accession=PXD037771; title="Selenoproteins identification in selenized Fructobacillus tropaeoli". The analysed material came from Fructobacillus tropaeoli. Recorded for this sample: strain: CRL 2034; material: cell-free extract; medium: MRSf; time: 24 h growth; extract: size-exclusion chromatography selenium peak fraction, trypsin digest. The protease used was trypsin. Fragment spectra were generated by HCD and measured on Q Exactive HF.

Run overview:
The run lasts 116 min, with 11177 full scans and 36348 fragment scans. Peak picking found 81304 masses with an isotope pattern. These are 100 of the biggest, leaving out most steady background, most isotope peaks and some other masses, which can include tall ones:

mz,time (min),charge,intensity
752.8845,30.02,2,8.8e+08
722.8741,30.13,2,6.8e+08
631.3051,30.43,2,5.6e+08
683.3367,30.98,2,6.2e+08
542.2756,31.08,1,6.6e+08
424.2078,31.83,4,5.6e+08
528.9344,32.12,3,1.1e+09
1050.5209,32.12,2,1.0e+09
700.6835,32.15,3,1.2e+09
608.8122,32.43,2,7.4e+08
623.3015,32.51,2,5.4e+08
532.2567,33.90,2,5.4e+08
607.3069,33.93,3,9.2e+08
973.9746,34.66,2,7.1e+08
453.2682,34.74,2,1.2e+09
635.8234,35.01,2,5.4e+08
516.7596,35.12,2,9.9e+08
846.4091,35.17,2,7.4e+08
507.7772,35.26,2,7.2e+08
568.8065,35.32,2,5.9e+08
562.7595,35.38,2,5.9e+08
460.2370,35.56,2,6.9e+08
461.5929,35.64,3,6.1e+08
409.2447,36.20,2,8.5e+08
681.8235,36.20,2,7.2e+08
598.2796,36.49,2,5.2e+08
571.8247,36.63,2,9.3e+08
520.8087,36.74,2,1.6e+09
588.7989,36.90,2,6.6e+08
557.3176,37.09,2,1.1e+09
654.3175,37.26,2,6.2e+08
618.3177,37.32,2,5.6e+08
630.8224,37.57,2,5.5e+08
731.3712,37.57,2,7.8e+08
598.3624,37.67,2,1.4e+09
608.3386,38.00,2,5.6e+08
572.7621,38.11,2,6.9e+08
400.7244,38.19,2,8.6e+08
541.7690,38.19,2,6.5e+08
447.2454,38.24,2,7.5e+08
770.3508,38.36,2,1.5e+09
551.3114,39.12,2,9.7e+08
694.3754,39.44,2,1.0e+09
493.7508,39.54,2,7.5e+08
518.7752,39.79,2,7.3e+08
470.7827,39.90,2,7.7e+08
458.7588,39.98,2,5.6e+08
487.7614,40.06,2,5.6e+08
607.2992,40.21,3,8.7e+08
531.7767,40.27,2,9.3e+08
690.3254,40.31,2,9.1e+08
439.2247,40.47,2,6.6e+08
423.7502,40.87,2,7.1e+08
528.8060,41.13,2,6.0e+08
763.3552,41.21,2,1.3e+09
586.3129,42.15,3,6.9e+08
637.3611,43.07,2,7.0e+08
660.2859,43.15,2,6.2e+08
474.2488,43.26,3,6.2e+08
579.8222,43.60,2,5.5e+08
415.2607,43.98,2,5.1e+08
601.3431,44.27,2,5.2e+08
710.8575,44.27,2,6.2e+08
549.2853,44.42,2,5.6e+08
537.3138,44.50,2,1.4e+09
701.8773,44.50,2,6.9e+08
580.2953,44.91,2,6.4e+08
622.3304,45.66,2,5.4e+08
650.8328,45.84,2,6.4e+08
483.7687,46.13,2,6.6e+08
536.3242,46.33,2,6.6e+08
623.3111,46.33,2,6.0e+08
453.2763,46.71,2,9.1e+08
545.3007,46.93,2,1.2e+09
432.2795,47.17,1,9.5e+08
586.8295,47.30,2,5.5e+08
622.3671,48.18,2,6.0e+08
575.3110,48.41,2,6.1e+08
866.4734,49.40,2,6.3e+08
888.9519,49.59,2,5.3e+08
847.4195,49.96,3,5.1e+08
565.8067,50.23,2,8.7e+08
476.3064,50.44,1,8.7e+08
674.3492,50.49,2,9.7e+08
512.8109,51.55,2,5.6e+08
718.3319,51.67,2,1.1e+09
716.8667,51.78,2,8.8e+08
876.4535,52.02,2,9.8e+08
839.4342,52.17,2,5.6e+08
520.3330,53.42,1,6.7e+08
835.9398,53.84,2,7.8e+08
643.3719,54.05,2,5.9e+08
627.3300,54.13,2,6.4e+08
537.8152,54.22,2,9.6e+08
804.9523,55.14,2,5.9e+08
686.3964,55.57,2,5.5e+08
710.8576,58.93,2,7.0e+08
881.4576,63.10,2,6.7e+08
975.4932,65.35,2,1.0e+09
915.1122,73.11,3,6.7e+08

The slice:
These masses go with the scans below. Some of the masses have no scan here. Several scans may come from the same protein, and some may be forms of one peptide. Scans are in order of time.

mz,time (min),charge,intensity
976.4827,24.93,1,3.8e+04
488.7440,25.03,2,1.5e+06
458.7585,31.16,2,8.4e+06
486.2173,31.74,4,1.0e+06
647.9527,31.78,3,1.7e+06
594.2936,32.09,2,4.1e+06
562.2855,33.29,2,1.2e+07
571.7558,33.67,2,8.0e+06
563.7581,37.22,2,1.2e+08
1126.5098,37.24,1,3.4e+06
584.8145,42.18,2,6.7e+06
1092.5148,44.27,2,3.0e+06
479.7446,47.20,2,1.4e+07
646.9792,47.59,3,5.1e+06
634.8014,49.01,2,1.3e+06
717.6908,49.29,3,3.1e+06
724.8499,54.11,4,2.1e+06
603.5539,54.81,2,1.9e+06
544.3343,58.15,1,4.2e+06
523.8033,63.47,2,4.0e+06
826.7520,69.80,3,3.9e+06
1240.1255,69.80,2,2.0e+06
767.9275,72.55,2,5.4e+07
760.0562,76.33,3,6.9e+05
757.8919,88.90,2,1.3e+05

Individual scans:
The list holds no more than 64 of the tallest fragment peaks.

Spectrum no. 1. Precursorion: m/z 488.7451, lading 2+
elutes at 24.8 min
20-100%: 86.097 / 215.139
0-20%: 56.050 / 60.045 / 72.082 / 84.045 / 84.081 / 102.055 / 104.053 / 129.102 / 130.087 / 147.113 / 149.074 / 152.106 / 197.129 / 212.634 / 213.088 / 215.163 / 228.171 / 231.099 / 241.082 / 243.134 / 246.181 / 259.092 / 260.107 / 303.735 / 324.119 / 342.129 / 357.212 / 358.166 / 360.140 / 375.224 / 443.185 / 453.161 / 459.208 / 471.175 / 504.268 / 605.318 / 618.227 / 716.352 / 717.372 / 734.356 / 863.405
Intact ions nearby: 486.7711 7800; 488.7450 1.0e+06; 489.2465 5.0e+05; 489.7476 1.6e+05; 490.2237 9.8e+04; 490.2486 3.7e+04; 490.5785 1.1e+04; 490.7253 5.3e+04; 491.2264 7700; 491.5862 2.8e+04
Annotation: y1 147.113, y2 246.181, y3 375.224, y4 504.268, y5 605.318, y6 734.356, y7 863.405, b2 243.134, y1-H2O 129.102, y1-NH3 130.087, y2-H2O 228.171, y3-H2O 357.212, y6-H2O 716.352, a2 215.139, internal-ET-H2O 213.088, internal-ET 231.099, internal-EE-H2O 241.082, internal-EE 259.092, internal-EET-H2O 342.129, internal-EET 360.140, internal-TEEV 459.208, imm. V 72.082, imm. E-H2O 84.045, imm. K-NH3 84.081, imm. L/I 86.097, imm. E 102.055
Possible sequences:
1. LEETEEVK | 99%
From: Acyl carrier protein (acpP, A0A3F3GZH4)

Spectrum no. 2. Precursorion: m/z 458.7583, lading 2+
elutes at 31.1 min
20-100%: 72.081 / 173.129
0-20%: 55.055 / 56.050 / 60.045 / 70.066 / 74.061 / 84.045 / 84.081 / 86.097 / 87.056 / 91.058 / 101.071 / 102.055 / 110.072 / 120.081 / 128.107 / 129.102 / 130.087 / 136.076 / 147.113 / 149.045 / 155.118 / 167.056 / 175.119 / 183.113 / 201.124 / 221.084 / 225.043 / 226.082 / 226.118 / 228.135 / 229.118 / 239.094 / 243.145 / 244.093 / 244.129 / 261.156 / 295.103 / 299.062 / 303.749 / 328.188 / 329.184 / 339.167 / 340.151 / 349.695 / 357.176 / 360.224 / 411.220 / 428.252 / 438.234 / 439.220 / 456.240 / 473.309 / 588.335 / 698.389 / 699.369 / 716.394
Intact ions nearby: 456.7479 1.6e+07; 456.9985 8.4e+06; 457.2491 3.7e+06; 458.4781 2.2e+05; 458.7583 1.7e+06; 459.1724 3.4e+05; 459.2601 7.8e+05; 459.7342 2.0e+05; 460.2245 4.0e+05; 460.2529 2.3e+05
Annotation: y1 147.113, y2 261.156, y3 360.224, y4 473.309, y5 588.335, y6 716.394, b2 201.124, b3 329.184, y1-H2O 129.102, y1-NH3 130.087, y2-H2O 243.145, y2-NH3 244.129, y6-H2O 698.389, y6-NH3 699.369, y6-H2O++ 349.695, b2-H2O 183.113, a1 74.061, a2 173.129, internal-VQ 228.135, internal-DL 229.118, internal-QD 244.093, internal-DLV 328.188, internal-QDL 357.176, imm. V 72.081, imm. Q-NH3 84.045, imm. K-NH3 84.081, imm. L/I 86.097, imm. N 87.056, imm. Q 101.071
Possible sequences:
1. TVQDLVNK | 99%
From: Acyl carrier protein (acpP, A0A3F3GZH4)

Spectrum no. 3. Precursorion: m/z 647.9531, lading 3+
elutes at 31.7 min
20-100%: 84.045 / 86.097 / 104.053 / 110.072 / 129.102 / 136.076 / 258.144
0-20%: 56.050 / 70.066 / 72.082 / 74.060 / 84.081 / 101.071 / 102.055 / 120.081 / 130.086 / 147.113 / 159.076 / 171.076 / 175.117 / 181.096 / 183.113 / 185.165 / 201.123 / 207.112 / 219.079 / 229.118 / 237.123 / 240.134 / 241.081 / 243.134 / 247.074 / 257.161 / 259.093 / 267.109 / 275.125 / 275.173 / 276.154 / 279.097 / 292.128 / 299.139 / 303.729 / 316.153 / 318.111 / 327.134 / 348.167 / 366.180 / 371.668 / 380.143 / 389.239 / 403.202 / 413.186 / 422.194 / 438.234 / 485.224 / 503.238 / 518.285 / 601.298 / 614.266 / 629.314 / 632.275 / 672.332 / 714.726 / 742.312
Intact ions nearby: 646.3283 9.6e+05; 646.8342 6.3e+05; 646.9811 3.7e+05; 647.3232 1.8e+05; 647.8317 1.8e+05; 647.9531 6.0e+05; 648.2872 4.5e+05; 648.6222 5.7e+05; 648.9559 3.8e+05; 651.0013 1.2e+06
Annotation: y1 147.113, y1++ 74.060, y2 275.173, y3 438.234, y4 601.298, y5 672.332, b2 229.118, b3 366.180, b4 503.238, b5 632.275, y1-H2O 129.102, y1-NH3 130.086, y2-H2O 257.161, y2-NH3 258.144, b3-H2O 348.167, b4-H2O 485.224, b5-H2O 614.266, b6-H2O 742.312, b6-H2O++ 371.668, b7-H2O++ 422.194, a1 102.055, a2 201.123, internal-DM-CO 219.079, internal-DM 247.074, internal-HE 267.109, internal-HH 275.125, internal-YD 279.097, internal-YQ 292.128, internal-YY-CO 299.139, internal-DMA 318.111, internal-YY 327.134, internal-TYD 380.143, imm. V 72.082, imm. E-H2O 84.045, imm. K-NH3 84.081, imm. Q 101.071, imm. M 104.053, imm. H 110.072, imm. Y 136.076
Possible sequences:
1. EVHHEQTYDMAYYQK | 99%
From: SAM-dependent methyltransferase (FTRO_0060250, A0A3F3HFT4)

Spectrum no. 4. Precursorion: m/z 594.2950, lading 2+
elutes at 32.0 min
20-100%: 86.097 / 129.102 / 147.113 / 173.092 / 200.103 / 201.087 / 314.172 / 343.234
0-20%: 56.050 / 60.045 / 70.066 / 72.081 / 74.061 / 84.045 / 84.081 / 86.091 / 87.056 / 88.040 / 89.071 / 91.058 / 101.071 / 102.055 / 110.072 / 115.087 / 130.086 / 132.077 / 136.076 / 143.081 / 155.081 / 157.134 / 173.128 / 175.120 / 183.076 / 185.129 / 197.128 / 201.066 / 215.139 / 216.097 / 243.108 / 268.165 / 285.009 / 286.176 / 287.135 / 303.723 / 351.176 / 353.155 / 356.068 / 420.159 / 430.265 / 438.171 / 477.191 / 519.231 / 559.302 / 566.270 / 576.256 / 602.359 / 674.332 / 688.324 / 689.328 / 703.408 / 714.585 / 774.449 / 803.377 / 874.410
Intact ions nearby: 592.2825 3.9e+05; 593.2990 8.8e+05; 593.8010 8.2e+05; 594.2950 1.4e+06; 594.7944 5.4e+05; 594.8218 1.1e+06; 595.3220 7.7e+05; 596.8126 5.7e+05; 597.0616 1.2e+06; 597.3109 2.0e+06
Annotation: -
Possible sequences: no confident match

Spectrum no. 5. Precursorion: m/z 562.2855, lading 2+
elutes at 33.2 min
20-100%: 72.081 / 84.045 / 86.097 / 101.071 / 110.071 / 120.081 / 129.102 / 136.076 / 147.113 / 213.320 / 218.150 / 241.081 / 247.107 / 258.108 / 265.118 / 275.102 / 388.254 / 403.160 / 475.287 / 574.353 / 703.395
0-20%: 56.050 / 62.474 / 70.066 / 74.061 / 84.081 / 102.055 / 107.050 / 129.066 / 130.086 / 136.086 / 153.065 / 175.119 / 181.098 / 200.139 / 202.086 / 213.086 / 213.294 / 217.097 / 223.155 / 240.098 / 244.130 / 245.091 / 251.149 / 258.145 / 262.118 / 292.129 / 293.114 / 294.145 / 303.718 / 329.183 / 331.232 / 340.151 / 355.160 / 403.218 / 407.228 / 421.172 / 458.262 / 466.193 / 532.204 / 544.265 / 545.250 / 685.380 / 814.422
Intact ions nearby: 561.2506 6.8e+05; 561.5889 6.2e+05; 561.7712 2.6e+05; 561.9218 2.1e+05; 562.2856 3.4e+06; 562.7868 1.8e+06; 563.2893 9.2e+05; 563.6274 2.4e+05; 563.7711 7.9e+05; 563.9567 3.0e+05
Annotation: y1 147.113, y2 218.150, y3 331.232, y4 388.254, y5 475.287, y6 574.353, y7 703.395, b2 293.114, b3 421.172, y1-H2O 129.102, y1-NH3 130.086, y2-H2O 200.139, y5-NH3 458.262, y7-H2O 685.380, y8-NH3 814.422, y8-H2O++ 407.228, b2-H2O 275.102, b3-H2O 403.160, b4-H2O 532.204, a1 102.055, a2 265.118, internal-QE-H2O 240.098, internal-VSG 244.130, internal-QE 258.108, internal-SGL 258.145, internal-YQ 292.129, internal-SGLA 329.183, imm. V 72.081, imm. E-H2O 84.045, imm. K-NH3 84.081, imm. L/I 86.097, imm. Q 101.071, imm. Y 136.076
Possible sequences:
1. EYQEVSGLAK | 99%
From: Formamidopyrimidine-DNA glycosylase (mutM, A0A3F3H2L2)

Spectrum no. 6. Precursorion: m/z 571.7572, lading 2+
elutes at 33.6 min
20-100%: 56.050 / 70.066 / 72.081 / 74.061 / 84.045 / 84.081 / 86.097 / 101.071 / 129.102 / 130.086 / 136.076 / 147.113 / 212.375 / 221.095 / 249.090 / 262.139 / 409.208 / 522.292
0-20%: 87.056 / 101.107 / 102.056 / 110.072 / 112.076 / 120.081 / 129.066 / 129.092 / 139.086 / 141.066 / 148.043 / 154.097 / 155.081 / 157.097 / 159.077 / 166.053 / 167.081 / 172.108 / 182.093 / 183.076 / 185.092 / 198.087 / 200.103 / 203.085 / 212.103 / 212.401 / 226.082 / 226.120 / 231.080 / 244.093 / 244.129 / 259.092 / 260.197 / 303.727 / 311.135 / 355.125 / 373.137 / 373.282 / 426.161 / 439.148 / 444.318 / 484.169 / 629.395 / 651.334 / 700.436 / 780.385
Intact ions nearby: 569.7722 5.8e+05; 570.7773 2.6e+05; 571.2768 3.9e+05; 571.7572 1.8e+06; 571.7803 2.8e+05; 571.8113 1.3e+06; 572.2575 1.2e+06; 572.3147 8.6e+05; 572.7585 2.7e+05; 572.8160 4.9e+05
Annotation: y1 147.113, y2 262.139, y3 409.208, y4 522.292, y5 651.334, b2 249.090, y1-H2O 129.102, y1-NH3 130.086, y2-H2O 244.129, b2-CH4SO 185.092, b2-H2O 231.080, a2 221.095, internal-NEE-H2O 355.125, internal-NEE 373.137, imm. T 74.061, imm. E-H2O 84.045, imm. K-NH3 84.081, imm. L/I 86.097, imm. N 87.056, imm. K 101.107, imm. E 102.056, imm. F 120.081
Possible sequences:
1. M[+15.9949]TNEEIFDK | 99%
From: Acyl carrier protein (acpP, A0A3F3GZH4)
Probably mixed in: QAQDAGQALLK, 2+, precursor 571.81. Ions: b2 200.103, y2 260.197, y3 373.282, y4 444.318, y6 629.395, y7 700.436

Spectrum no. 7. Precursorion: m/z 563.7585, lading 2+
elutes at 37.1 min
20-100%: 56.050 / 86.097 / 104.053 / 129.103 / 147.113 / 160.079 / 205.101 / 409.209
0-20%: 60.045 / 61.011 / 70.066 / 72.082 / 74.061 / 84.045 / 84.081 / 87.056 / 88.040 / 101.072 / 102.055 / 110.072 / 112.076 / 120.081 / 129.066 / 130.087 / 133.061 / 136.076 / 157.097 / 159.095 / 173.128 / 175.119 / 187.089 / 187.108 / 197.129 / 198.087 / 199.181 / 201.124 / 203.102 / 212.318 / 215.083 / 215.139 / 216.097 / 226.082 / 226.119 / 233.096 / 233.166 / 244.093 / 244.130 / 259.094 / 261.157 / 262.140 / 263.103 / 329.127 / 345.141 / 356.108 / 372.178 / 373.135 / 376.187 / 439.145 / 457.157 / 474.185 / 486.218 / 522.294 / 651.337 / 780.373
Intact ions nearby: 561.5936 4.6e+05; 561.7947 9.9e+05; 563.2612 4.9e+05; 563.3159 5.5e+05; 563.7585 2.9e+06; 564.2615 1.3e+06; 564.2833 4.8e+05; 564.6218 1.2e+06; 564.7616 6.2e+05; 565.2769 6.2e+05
Relative to scan 6, the neutral mass is about 16.00 Da lighter. Shared peaks include scan 6's y1, y2, y3, y4 and y5. Moved by the same mass: scan 6's b2 to 233.096.
Annotation: y1 147.113, y2 262.140, y3 409.209, y4 522.294, y5 651.337, y6 780.373, b2 233.096, y1-H2O 129.103, y1-NH3 130.087, y2-H2O 244.130, b2-H2O 215.083, b3-H2O 329.127, a2 205.101, internal-TN-H2O 198.087, internal-TN 216.097, internal-NE-H2O 226.082, internal-NE 244.093, internal-EE 259.094, internal-FD 263.103, internal-TNE 345.141, internal-EEI 372.178, internal-NEE 373.135, internal-IFD 376.187, internal-TNEE 474.185, internal-NEEI 486.218, imm. T 74.061, imm. E-H2O 84.045, imm. K-NH3 84.081, imm. L/I 86.097, imm. N 87.056, imm. D 88.040, imm. E 102.055, imm. M 104.053, imm. F 120.081
Possible sequences:
1. MTNEEIFDK | 99%
From: Acyl carrier protein (acpP, A0A3F3GZH4)

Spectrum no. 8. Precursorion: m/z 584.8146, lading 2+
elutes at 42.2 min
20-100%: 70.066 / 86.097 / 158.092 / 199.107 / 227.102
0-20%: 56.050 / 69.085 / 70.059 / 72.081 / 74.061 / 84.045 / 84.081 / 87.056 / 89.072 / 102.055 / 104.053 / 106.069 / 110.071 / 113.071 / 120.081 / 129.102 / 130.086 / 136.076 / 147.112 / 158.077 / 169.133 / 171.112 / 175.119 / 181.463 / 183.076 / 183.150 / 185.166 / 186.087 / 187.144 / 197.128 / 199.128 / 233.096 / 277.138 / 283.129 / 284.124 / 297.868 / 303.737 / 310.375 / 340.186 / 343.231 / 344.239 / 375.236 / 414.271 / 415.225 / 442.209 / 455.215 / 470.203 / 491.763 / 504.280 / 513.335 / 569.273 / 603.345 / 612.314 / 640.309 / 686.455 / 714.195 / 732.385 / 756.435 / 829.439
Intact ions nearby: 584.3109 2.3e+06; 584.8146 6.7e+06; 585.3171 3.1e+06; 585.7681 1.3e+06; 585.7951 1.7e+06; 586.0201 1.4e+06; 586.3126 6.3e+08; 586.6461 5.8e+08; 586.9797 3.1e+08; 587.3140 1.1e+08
Annotation: y1 175.119, y3 375.236, y4 504.280, y5 603.345, y6 732.385, y7 829.439, y7++ 415.225, b2 227.102, b3 340.186, y1-NH3 158.092, a2 199.107, internal-PEVE 455.215, imm. P 70.066, imm. V 72.081, imm. T 74.061, imm. E-H2O 84.045, imm. L/I 86.097, imm. E 102.055
Possible sequences:
1. PELPEVETVR | 99%
From: Formamidopyrimidine-DNA glycosylase (mutM, A0A3F3H2L2)

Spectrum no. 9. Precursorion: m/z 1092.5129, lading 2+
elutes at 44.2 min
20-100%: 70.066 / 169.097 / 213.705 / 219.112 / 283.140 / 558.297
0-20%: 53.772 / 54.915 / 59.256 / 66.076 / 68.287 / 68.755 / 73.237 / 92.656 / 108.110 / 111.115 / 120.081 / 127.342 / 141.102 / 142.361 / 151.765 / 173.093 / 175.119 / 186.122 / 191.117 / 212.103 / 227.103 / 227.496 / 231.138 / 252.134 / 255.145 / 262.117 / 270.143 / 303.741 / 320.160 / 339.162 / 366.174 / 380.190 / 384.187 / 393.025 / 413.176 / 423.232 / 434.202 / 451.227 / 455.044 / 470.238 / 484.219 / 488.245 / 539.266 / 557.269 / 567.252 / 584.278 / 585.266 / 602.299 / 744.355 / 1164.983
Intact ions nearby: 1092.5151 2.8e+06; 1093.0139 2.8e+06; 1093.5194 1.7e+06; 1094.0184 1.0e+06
Annotation: -
Possible sequences: unknown

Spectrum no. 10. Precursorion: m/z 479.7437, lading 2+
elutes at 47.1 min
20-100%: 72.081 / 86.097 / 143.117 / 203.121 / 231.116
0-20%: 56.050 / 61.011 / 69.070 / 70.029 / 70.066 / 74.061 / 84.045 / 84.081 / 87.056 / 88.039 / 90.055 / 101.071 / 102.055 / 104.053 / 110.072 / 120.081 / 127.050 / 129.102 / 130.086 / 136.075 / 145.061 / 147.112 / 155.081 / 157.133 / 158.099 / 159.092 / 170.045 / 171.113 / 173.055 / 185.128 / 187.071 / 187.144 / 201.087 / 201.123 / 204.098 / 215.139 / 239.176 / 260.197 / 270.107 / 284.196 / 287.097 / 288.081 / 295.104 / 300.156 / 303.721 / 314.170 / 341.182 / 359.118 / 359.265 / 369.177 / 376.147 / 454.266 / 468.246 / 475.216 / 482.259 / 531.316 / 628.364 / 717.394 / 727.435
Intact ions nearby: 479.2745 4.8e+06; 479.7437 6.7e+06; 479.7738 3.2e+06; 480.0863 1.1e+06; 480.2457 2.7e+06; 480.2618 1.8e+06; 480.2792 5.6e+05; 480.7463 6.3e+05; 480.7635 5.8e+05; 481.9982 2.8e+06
Annotation: -
Possible sequences: unidentified

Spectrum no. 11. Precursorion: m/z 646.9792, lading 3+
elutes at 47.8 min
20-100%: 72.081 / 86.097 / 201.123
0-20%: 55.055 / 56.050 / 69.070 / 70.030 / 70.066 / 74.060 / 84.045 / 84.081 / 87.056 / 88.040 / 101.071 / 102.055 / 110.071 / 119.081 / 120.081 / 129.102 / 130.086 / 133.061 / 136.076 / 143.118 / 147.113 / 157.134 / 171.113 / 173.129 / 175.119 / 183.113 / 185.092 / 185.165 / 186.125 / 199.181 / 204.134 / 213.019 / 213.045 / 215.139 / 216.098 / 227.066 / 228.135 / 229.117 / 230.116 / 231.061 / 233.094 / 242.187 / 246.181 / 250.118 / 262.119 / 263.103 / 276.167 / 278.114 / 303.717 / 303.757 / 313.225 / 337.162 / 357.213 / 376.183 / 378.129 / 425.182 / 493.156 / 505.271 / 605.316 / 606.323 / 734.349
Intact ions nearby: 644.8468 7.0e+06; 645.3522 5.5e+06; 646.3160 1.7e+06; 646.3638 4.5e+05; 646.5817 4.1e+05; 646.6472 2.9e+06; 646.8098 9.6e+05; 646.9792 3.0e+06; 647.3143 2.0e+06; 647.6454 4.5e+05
Annotation: y1 147.113, y1++ 74.060, y2 246.181, y5 605.316, y6 734.349, b2 229.117, y1-H2O 129.102, y1-NH3 130.086, y3-H2O 357.213, a2 201.123, internal-DD 231.061, internal-IK 242.187, internal-DF 263.103, internal-FDI 376.183, internal-DDF 378.129, internal-DDFD 493.156, imm. V 72.081, imm. E-H2O 84.045, imm. K-NH3 84.081, imm. L/I 86.097, imm. D 88.040, imm. E 102.055, imm. F 120.081, y5 isotope 606.323
Possible sequences:
1. VEDDFDIKLEETEEVK at M+1 | 50%
From: Acyl carrier protein (acpP, A0A3F3GZH4), if the peptide is right

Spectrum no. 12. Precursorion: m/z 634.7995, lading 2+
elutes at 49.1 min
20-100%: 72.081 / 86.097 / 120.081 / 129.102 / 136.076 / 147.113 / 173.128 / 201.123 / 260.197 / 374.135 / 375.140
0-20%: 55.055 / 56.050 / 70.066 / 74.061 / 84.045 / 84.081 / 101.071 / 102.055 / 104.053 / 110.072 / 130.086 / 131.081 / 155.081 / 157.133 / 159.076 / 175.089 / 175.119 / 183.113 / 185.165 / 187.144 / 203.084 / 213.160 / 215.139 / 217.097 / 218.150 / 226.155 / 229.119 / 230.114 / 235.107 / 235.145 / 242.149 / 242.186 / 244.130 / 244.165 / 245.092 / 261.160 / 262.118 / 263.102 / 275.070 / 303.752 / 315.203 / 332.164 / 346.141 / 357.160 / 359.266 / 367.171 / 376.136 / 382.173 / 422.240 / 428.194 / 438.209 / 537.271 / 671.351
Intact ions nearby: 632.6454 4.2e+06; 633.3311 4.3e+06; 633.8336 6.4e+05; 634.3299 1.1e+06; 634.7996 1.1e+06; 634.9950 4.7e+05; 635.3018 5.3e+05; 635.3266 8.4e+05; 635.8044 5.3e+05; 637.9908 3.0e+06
Annotation: -
Possible sequences: unknown

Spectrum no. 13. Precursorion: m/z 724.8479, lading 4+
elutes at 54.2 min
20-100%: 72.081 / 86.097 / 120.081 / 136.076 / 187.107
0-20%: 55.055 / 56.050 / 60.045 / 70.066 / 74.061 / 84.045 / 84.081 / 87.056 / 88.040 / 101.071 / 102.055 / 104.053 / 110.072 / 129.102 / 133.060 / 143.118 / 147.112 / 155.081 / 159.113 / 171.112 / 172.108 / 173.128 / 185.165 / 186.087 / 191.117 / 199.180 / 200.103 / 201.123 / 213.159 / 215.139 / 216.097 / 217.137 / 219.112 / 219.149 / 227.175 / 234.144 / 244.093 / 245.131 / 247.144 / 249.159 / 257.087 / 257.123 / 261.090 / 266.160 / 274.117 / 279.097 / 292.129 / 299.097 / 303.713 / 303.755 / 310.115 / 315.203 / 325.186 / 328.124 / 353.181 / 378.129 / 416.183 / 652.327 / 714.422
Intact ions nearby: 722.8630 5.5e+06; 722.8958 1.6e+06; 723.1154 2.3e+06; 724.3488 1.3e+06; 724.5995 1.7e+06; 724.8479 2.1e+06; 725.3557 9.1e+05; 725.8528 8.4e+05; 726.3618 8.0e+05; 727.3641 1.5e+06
Annotation: -
Possible sequences: no reliable match

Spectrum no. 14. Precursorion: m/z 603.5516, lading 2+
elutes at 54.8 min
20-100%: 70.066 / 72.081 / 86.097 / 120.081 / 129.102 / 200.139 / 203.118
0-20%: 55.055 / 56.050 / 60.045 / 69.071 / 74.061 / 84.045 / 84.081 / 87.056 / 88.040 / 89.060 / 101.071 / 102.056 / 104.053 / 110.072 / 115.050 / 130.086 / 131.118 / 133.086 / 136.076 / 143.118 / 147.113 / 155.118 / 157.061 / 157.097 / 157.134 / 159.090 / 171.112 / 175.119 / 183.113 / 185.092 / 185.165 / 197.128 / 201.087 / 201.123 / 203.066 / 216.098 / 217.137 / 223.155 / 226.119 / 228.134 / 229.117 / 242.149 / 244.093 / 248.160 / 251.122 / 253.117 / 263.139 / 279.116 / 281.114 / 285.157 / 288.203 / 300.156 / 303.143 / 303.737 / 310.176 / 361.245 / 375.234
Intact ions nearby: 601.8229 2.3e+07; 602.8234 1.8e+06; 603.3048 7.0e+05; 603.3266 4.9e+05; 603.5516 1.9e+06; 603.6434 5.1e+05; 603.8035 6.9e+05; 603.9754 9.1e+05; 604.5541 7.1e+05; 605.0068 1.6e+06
Annotation: -
Possible sequences: no confident match

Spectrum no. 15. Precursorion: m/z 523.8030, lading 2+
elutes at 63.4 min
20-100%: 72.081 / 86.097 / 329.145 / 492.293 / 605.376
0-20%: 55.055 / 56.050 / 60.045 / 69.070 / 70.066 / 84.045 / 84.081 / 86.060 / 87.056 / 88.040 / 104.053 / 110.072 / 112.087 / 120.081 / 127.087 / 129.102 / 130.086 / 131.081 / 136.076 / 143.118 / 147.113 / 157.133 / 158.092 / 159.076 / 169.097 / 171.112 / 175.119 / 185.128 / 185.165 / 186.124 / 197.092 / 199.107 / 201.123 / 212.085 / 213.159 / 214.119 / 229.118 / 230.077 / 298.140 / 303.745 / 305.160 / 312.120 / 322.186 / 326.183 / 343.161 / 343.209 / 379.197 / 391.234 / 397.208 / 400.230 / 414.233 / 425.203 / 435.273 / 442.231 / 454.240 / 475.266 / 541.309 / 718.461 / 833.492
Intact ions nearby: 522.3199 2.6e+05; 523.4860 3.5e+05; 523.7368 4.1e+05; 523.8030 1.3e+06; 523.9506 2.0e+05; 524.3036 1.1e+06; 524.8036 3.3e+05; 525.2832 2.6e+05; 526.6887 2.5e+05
Annotation: y1 175.119, y2 322.186, y3 435.273, y4 492.293, y5 605.376, y6 718.461, y7 833.492, b2 214.119, b3 329.145, b4 442.231, y1-NH3 158.092, y2-NH3 305.160, y4-NH3 475.266, b2-NH3 197.092, b3-NH3 312.120, b4-NH3 425.203, a2 186.124, a4 414.233, internal-LG-CO 143.118, internal-LG 171.112, internal-DL-CO 201.123, internal-DL 229.118, internal-ND 230.077, internal-NDL 343.161, imm. V 72.081, imm. L/I 86.097, imm. N 87.056, imm. D 88.040, imm. R-NH3 112.087, imm. F 120.081
Possible sequences:
1. VNDLLGLFR | 99%
From: Flippase GtrA (Transmembrane translocase of bactoprenol-linked glucose) (GtrA) (R53137_KAKDMLNK_00484, A0ABM9MR32)

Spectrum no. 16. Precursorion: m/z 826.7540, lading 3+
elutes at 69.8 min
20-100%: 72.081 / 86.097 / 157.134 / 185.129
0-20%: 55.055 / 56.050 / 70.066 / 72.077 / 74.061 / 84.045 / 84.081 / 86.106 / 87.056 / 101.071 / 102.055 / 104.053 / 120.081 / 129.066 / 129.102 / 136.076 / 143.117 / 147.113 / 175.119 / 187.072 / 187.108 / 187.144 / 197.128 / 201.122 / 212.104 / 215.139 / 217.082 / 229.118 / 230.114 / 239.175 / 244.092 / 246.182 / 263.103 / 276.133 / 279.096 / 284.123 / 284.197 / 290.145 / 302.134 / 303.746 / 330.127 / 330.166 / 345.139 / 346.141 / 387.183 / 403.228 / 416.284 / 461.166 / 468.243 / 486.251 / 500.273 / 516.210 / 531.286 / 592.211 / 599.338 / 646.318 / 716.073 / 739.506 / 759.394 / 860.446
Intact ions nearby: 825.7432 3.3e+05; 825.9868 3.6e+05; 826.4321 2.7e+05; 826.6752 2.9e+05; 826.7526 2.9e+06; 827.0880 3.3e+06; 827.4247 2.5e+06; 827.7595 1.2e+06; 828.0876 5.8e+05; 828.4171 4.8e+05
Annotation: y1 175.119, y2 290.145, y3 403.228, y4 531.286, y5 646.318, y6 759.394, y7 860.446, b2 185.129, b3 284.197, b5 486.251, b6 599.338, b5-H2O 468.243, a2 157.134, internal-AG 129.066, internal-VS 187.108, internal-LT-CO 187.144, internal-LT-H2O 197.128, internal-DL-CO 201.122, internal-QT-H2O 212.104, internal-LT 215.139, internal-TD 217.082, internal-DL 229.118, internal-QT 230.114, internal-DQ 244.092, internal-DF 263.103, internal-FQ 276.133, internal-VSD-H2O 284.123, internal-VSD 302.134, internal-DLT 330.166, internal-QTD 345.139, imm. V 72.081, imm. T 74.061, imm. Q-NH3 84.045, imm. L/I 86.097, imm. Q 101.071, imm. F 120.081
Possible sequences:
1. AIVSDLTDFQTDLAGATIDQIDR | 99%
From: Formamidopyrimidine-DNA glycosylase (mutM, A0A3F3H2L2)

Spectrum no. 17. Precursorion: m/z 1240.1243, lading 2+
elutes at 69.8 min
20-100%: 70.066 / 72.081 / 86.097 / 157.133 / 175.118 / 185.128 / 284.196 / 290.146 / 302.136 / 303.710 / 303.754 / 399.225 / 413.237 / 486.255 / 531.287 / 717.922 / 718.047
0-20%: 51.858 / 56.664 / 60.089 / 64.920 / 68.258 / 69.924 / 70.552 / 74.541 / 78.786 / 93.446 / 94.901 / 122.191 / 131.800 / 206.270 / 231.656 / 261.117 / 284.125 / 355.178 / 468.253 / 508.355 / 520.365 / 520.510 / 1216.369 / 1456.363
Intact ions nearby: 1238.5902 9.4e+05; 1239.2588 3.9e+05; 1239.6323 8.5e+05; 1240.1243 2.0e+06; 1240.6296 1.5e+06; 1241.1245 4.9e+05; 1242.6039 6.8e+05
Annotation: y1 175.118, y2 290.146, y4 531.287, b2 185.128, b3 284.196, b5 486.255, a2 157.133, internal-VSD-H2O 284.125, internal-VSD 302.136, imm. V 72.081, imm. L/I 86.097
Possible sequences:
1. AIVSDLTDFQTDLAGATIDQIDR at M+1 | 80%
From: Formamidopyrimidine-DNA glycosylase (mutM, A0A3F3H2L2), if the peptide is right

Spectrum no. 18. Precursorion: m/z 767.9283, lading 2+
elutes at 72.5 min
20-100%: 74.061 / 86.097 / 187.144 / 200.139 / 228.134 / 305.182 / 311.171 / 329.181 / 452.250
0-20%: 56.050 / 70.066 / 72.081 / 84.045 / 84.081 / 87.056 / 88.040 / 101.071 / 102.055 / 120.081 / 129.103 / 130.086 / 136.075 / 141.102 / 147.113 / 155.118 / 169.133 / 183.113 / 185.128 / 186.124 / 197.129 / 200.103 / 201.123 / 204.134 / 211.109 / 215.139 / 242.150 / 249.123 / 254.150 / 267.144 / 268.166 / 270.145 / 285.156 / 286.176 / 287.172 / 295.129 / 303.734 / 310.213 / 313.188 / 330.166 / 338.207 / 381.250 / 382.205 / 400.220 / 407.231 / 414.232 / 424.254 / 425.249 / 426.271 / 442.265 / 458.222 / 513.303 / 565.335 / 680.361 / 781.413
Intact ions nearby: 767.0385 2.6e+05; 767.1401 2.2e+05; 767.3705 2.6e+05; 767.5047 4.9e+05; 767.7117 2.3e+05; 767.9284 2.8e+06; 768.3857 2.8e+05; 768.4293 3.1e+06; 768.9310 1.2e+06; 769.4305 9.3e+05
Annotation: -
Possible sequences: no peptide assigned

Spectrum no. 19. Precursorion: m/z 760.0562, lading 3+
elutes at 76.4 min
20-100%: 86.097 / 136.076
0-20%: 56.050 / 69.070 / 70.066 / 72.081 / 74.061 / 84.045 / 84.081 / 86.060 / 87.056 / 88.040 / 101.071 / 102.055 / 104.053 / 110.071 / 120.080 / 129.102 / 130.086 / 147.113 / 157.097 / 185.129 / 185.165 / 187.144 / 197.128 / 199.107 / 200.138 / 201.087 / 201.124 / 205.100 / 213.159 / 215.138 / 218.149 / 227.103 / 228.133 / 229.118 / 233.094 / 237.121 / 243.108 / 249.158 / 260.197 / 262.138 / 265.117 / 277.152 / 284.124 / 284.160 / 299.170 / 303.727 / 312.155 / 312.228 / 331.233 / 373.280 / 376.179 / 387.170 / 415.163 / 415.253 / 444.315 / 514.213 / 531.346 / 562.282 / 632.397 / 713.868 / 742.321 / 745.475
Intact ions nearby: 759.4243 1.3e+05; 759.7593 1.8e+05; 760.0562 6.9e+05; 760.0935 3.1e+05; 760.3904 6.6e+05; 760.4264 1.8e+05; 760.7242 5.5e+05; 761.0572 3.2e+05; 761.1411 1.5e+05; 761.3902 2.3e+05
Annotation: y1 147.113, y1++ 74.061, y2 218.149, y3 331.233, y4 444.315, y5 531.346, y6 632.397, y7 745.475, b4 415.163, b7 742.321, y1-H2O 129.102, y1-NH3 130.086, y2-H2O 200.138, y2-NH3 201.124, a4 387.170, internal-LA 185.129, internal-IT-CO 187.144, internal-IT-H2O 197.128, internal-PT 199.107, internal-EA 201.087, internal-IT 215.138, internal-PE 227.103, internal-DL 229.118, internal-TY-CO 237.121, internal-YL-CO 249.158, internal-TY 265.117, internal-YL 277.152, internal-GPE 284.124, internal-LTSI 415.253, internal-PTEAD 514.213, imm. P 70.066, imm. E-H2O 84.045, imm. K-NH3 84.081, imm. L/I 86.097, imm. D 88.040, imm. E 102.055, imm. M 104.053, imm. Y 136.076
Possible sequences:
1. MGPEPTEADLDITYLTSILAK | 90%
From: Formamidopyrimidine-DNA glycosylase (mutM, A0A3F3H2L2)

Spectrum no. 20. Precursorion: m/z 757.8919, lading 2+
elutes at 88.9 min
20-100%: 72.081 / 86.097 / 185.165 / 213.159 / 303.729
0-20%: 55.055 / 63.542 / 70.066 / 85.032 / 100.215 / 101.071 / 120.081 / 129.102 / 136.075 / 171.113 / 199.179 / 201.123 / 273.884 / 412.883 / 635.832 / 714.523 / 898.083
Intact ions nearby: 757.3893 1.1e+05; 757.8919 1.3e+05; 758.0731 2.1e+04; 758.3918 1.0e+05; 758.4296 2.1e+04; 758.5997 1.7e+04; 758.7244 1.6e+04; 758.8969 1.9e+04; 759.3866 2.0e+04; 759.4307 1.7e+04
Annotation: -
Possible sequences: no peptide assigned

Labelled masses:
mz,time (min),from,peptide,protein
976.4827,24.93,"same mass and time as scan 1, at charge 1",LEETEEVK,acpP
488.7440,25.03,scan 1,LEETEEVK,acpP
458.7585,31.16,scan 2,TVQDLVNK,acpP
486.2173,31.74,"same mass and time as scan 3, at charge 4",EVHHEQTYDMAYYQK,SAM-dependent methyltransferase (A0A3F3HFT4)
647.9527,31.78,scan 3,EVHHEQTYDMAYYQK,SAM-dependent methyltransferase (A0A3F3HFT4)
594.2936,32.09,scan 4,unknown,-
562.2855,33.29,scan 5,EYQEVSGLAK,mutM
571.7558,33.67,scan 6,M[+15.9949]TNEEIFDK,acpP
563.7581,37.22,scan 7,MTNEEIFDK,acpP
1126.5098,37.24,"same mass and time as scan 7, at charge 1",MTNEEIFDK,acpP
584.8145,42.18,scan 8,PELPEVETVR,mutM
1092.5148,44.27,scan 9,unknown,-
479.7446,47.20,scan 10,unknown,-
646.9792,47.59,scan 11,VEDDFDIKLEETEEVK at M+1 (only a guess),"acpP, if the peptide is right"
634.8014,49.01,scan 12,unknown,-
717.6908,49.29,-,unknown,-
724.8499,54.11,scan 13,unknown,-
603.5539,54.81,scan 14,unknown,-
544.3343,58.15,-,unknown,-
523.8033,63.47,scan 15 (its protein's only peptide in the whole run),VNDLLGLFR,Flippase GtrA (Transmembrane translocase of bactoprenol-linked glucose) (GtrA) (A0ABM9MR32) (rests on one peptide)
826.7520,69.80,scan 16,AIVSDLTDFQTDLAGATIDQIDR,mutM
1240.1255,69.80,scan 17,AIVSDLTDFQTDLAGATIDQIDR at M+1 (uncertain),"mutM, if the peptide is right"
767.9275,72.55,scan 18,unknown,-
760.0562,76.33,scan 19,MGPEPTEADLDITYLTSILAK,mutM
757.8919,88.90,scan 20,unknown,-

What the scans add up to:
- Scans 1, 2, 6 and 7: 3 peptides of Acyl carrier protein (acpP, A0A3F3GZH4). These scans cover residues 3-11 and 59-74 of its 82 residues. Scan 11 may belong here too.
- Scans 5, 8, 16 and 19: 4 peptides of Formamidopyrimidine-DNA glycosylase (mutM, A0A3F3H2L2). These scans cover residues 2-11, 33-55 and 124-154 of its 276 residues. Scan 17 may belong here too.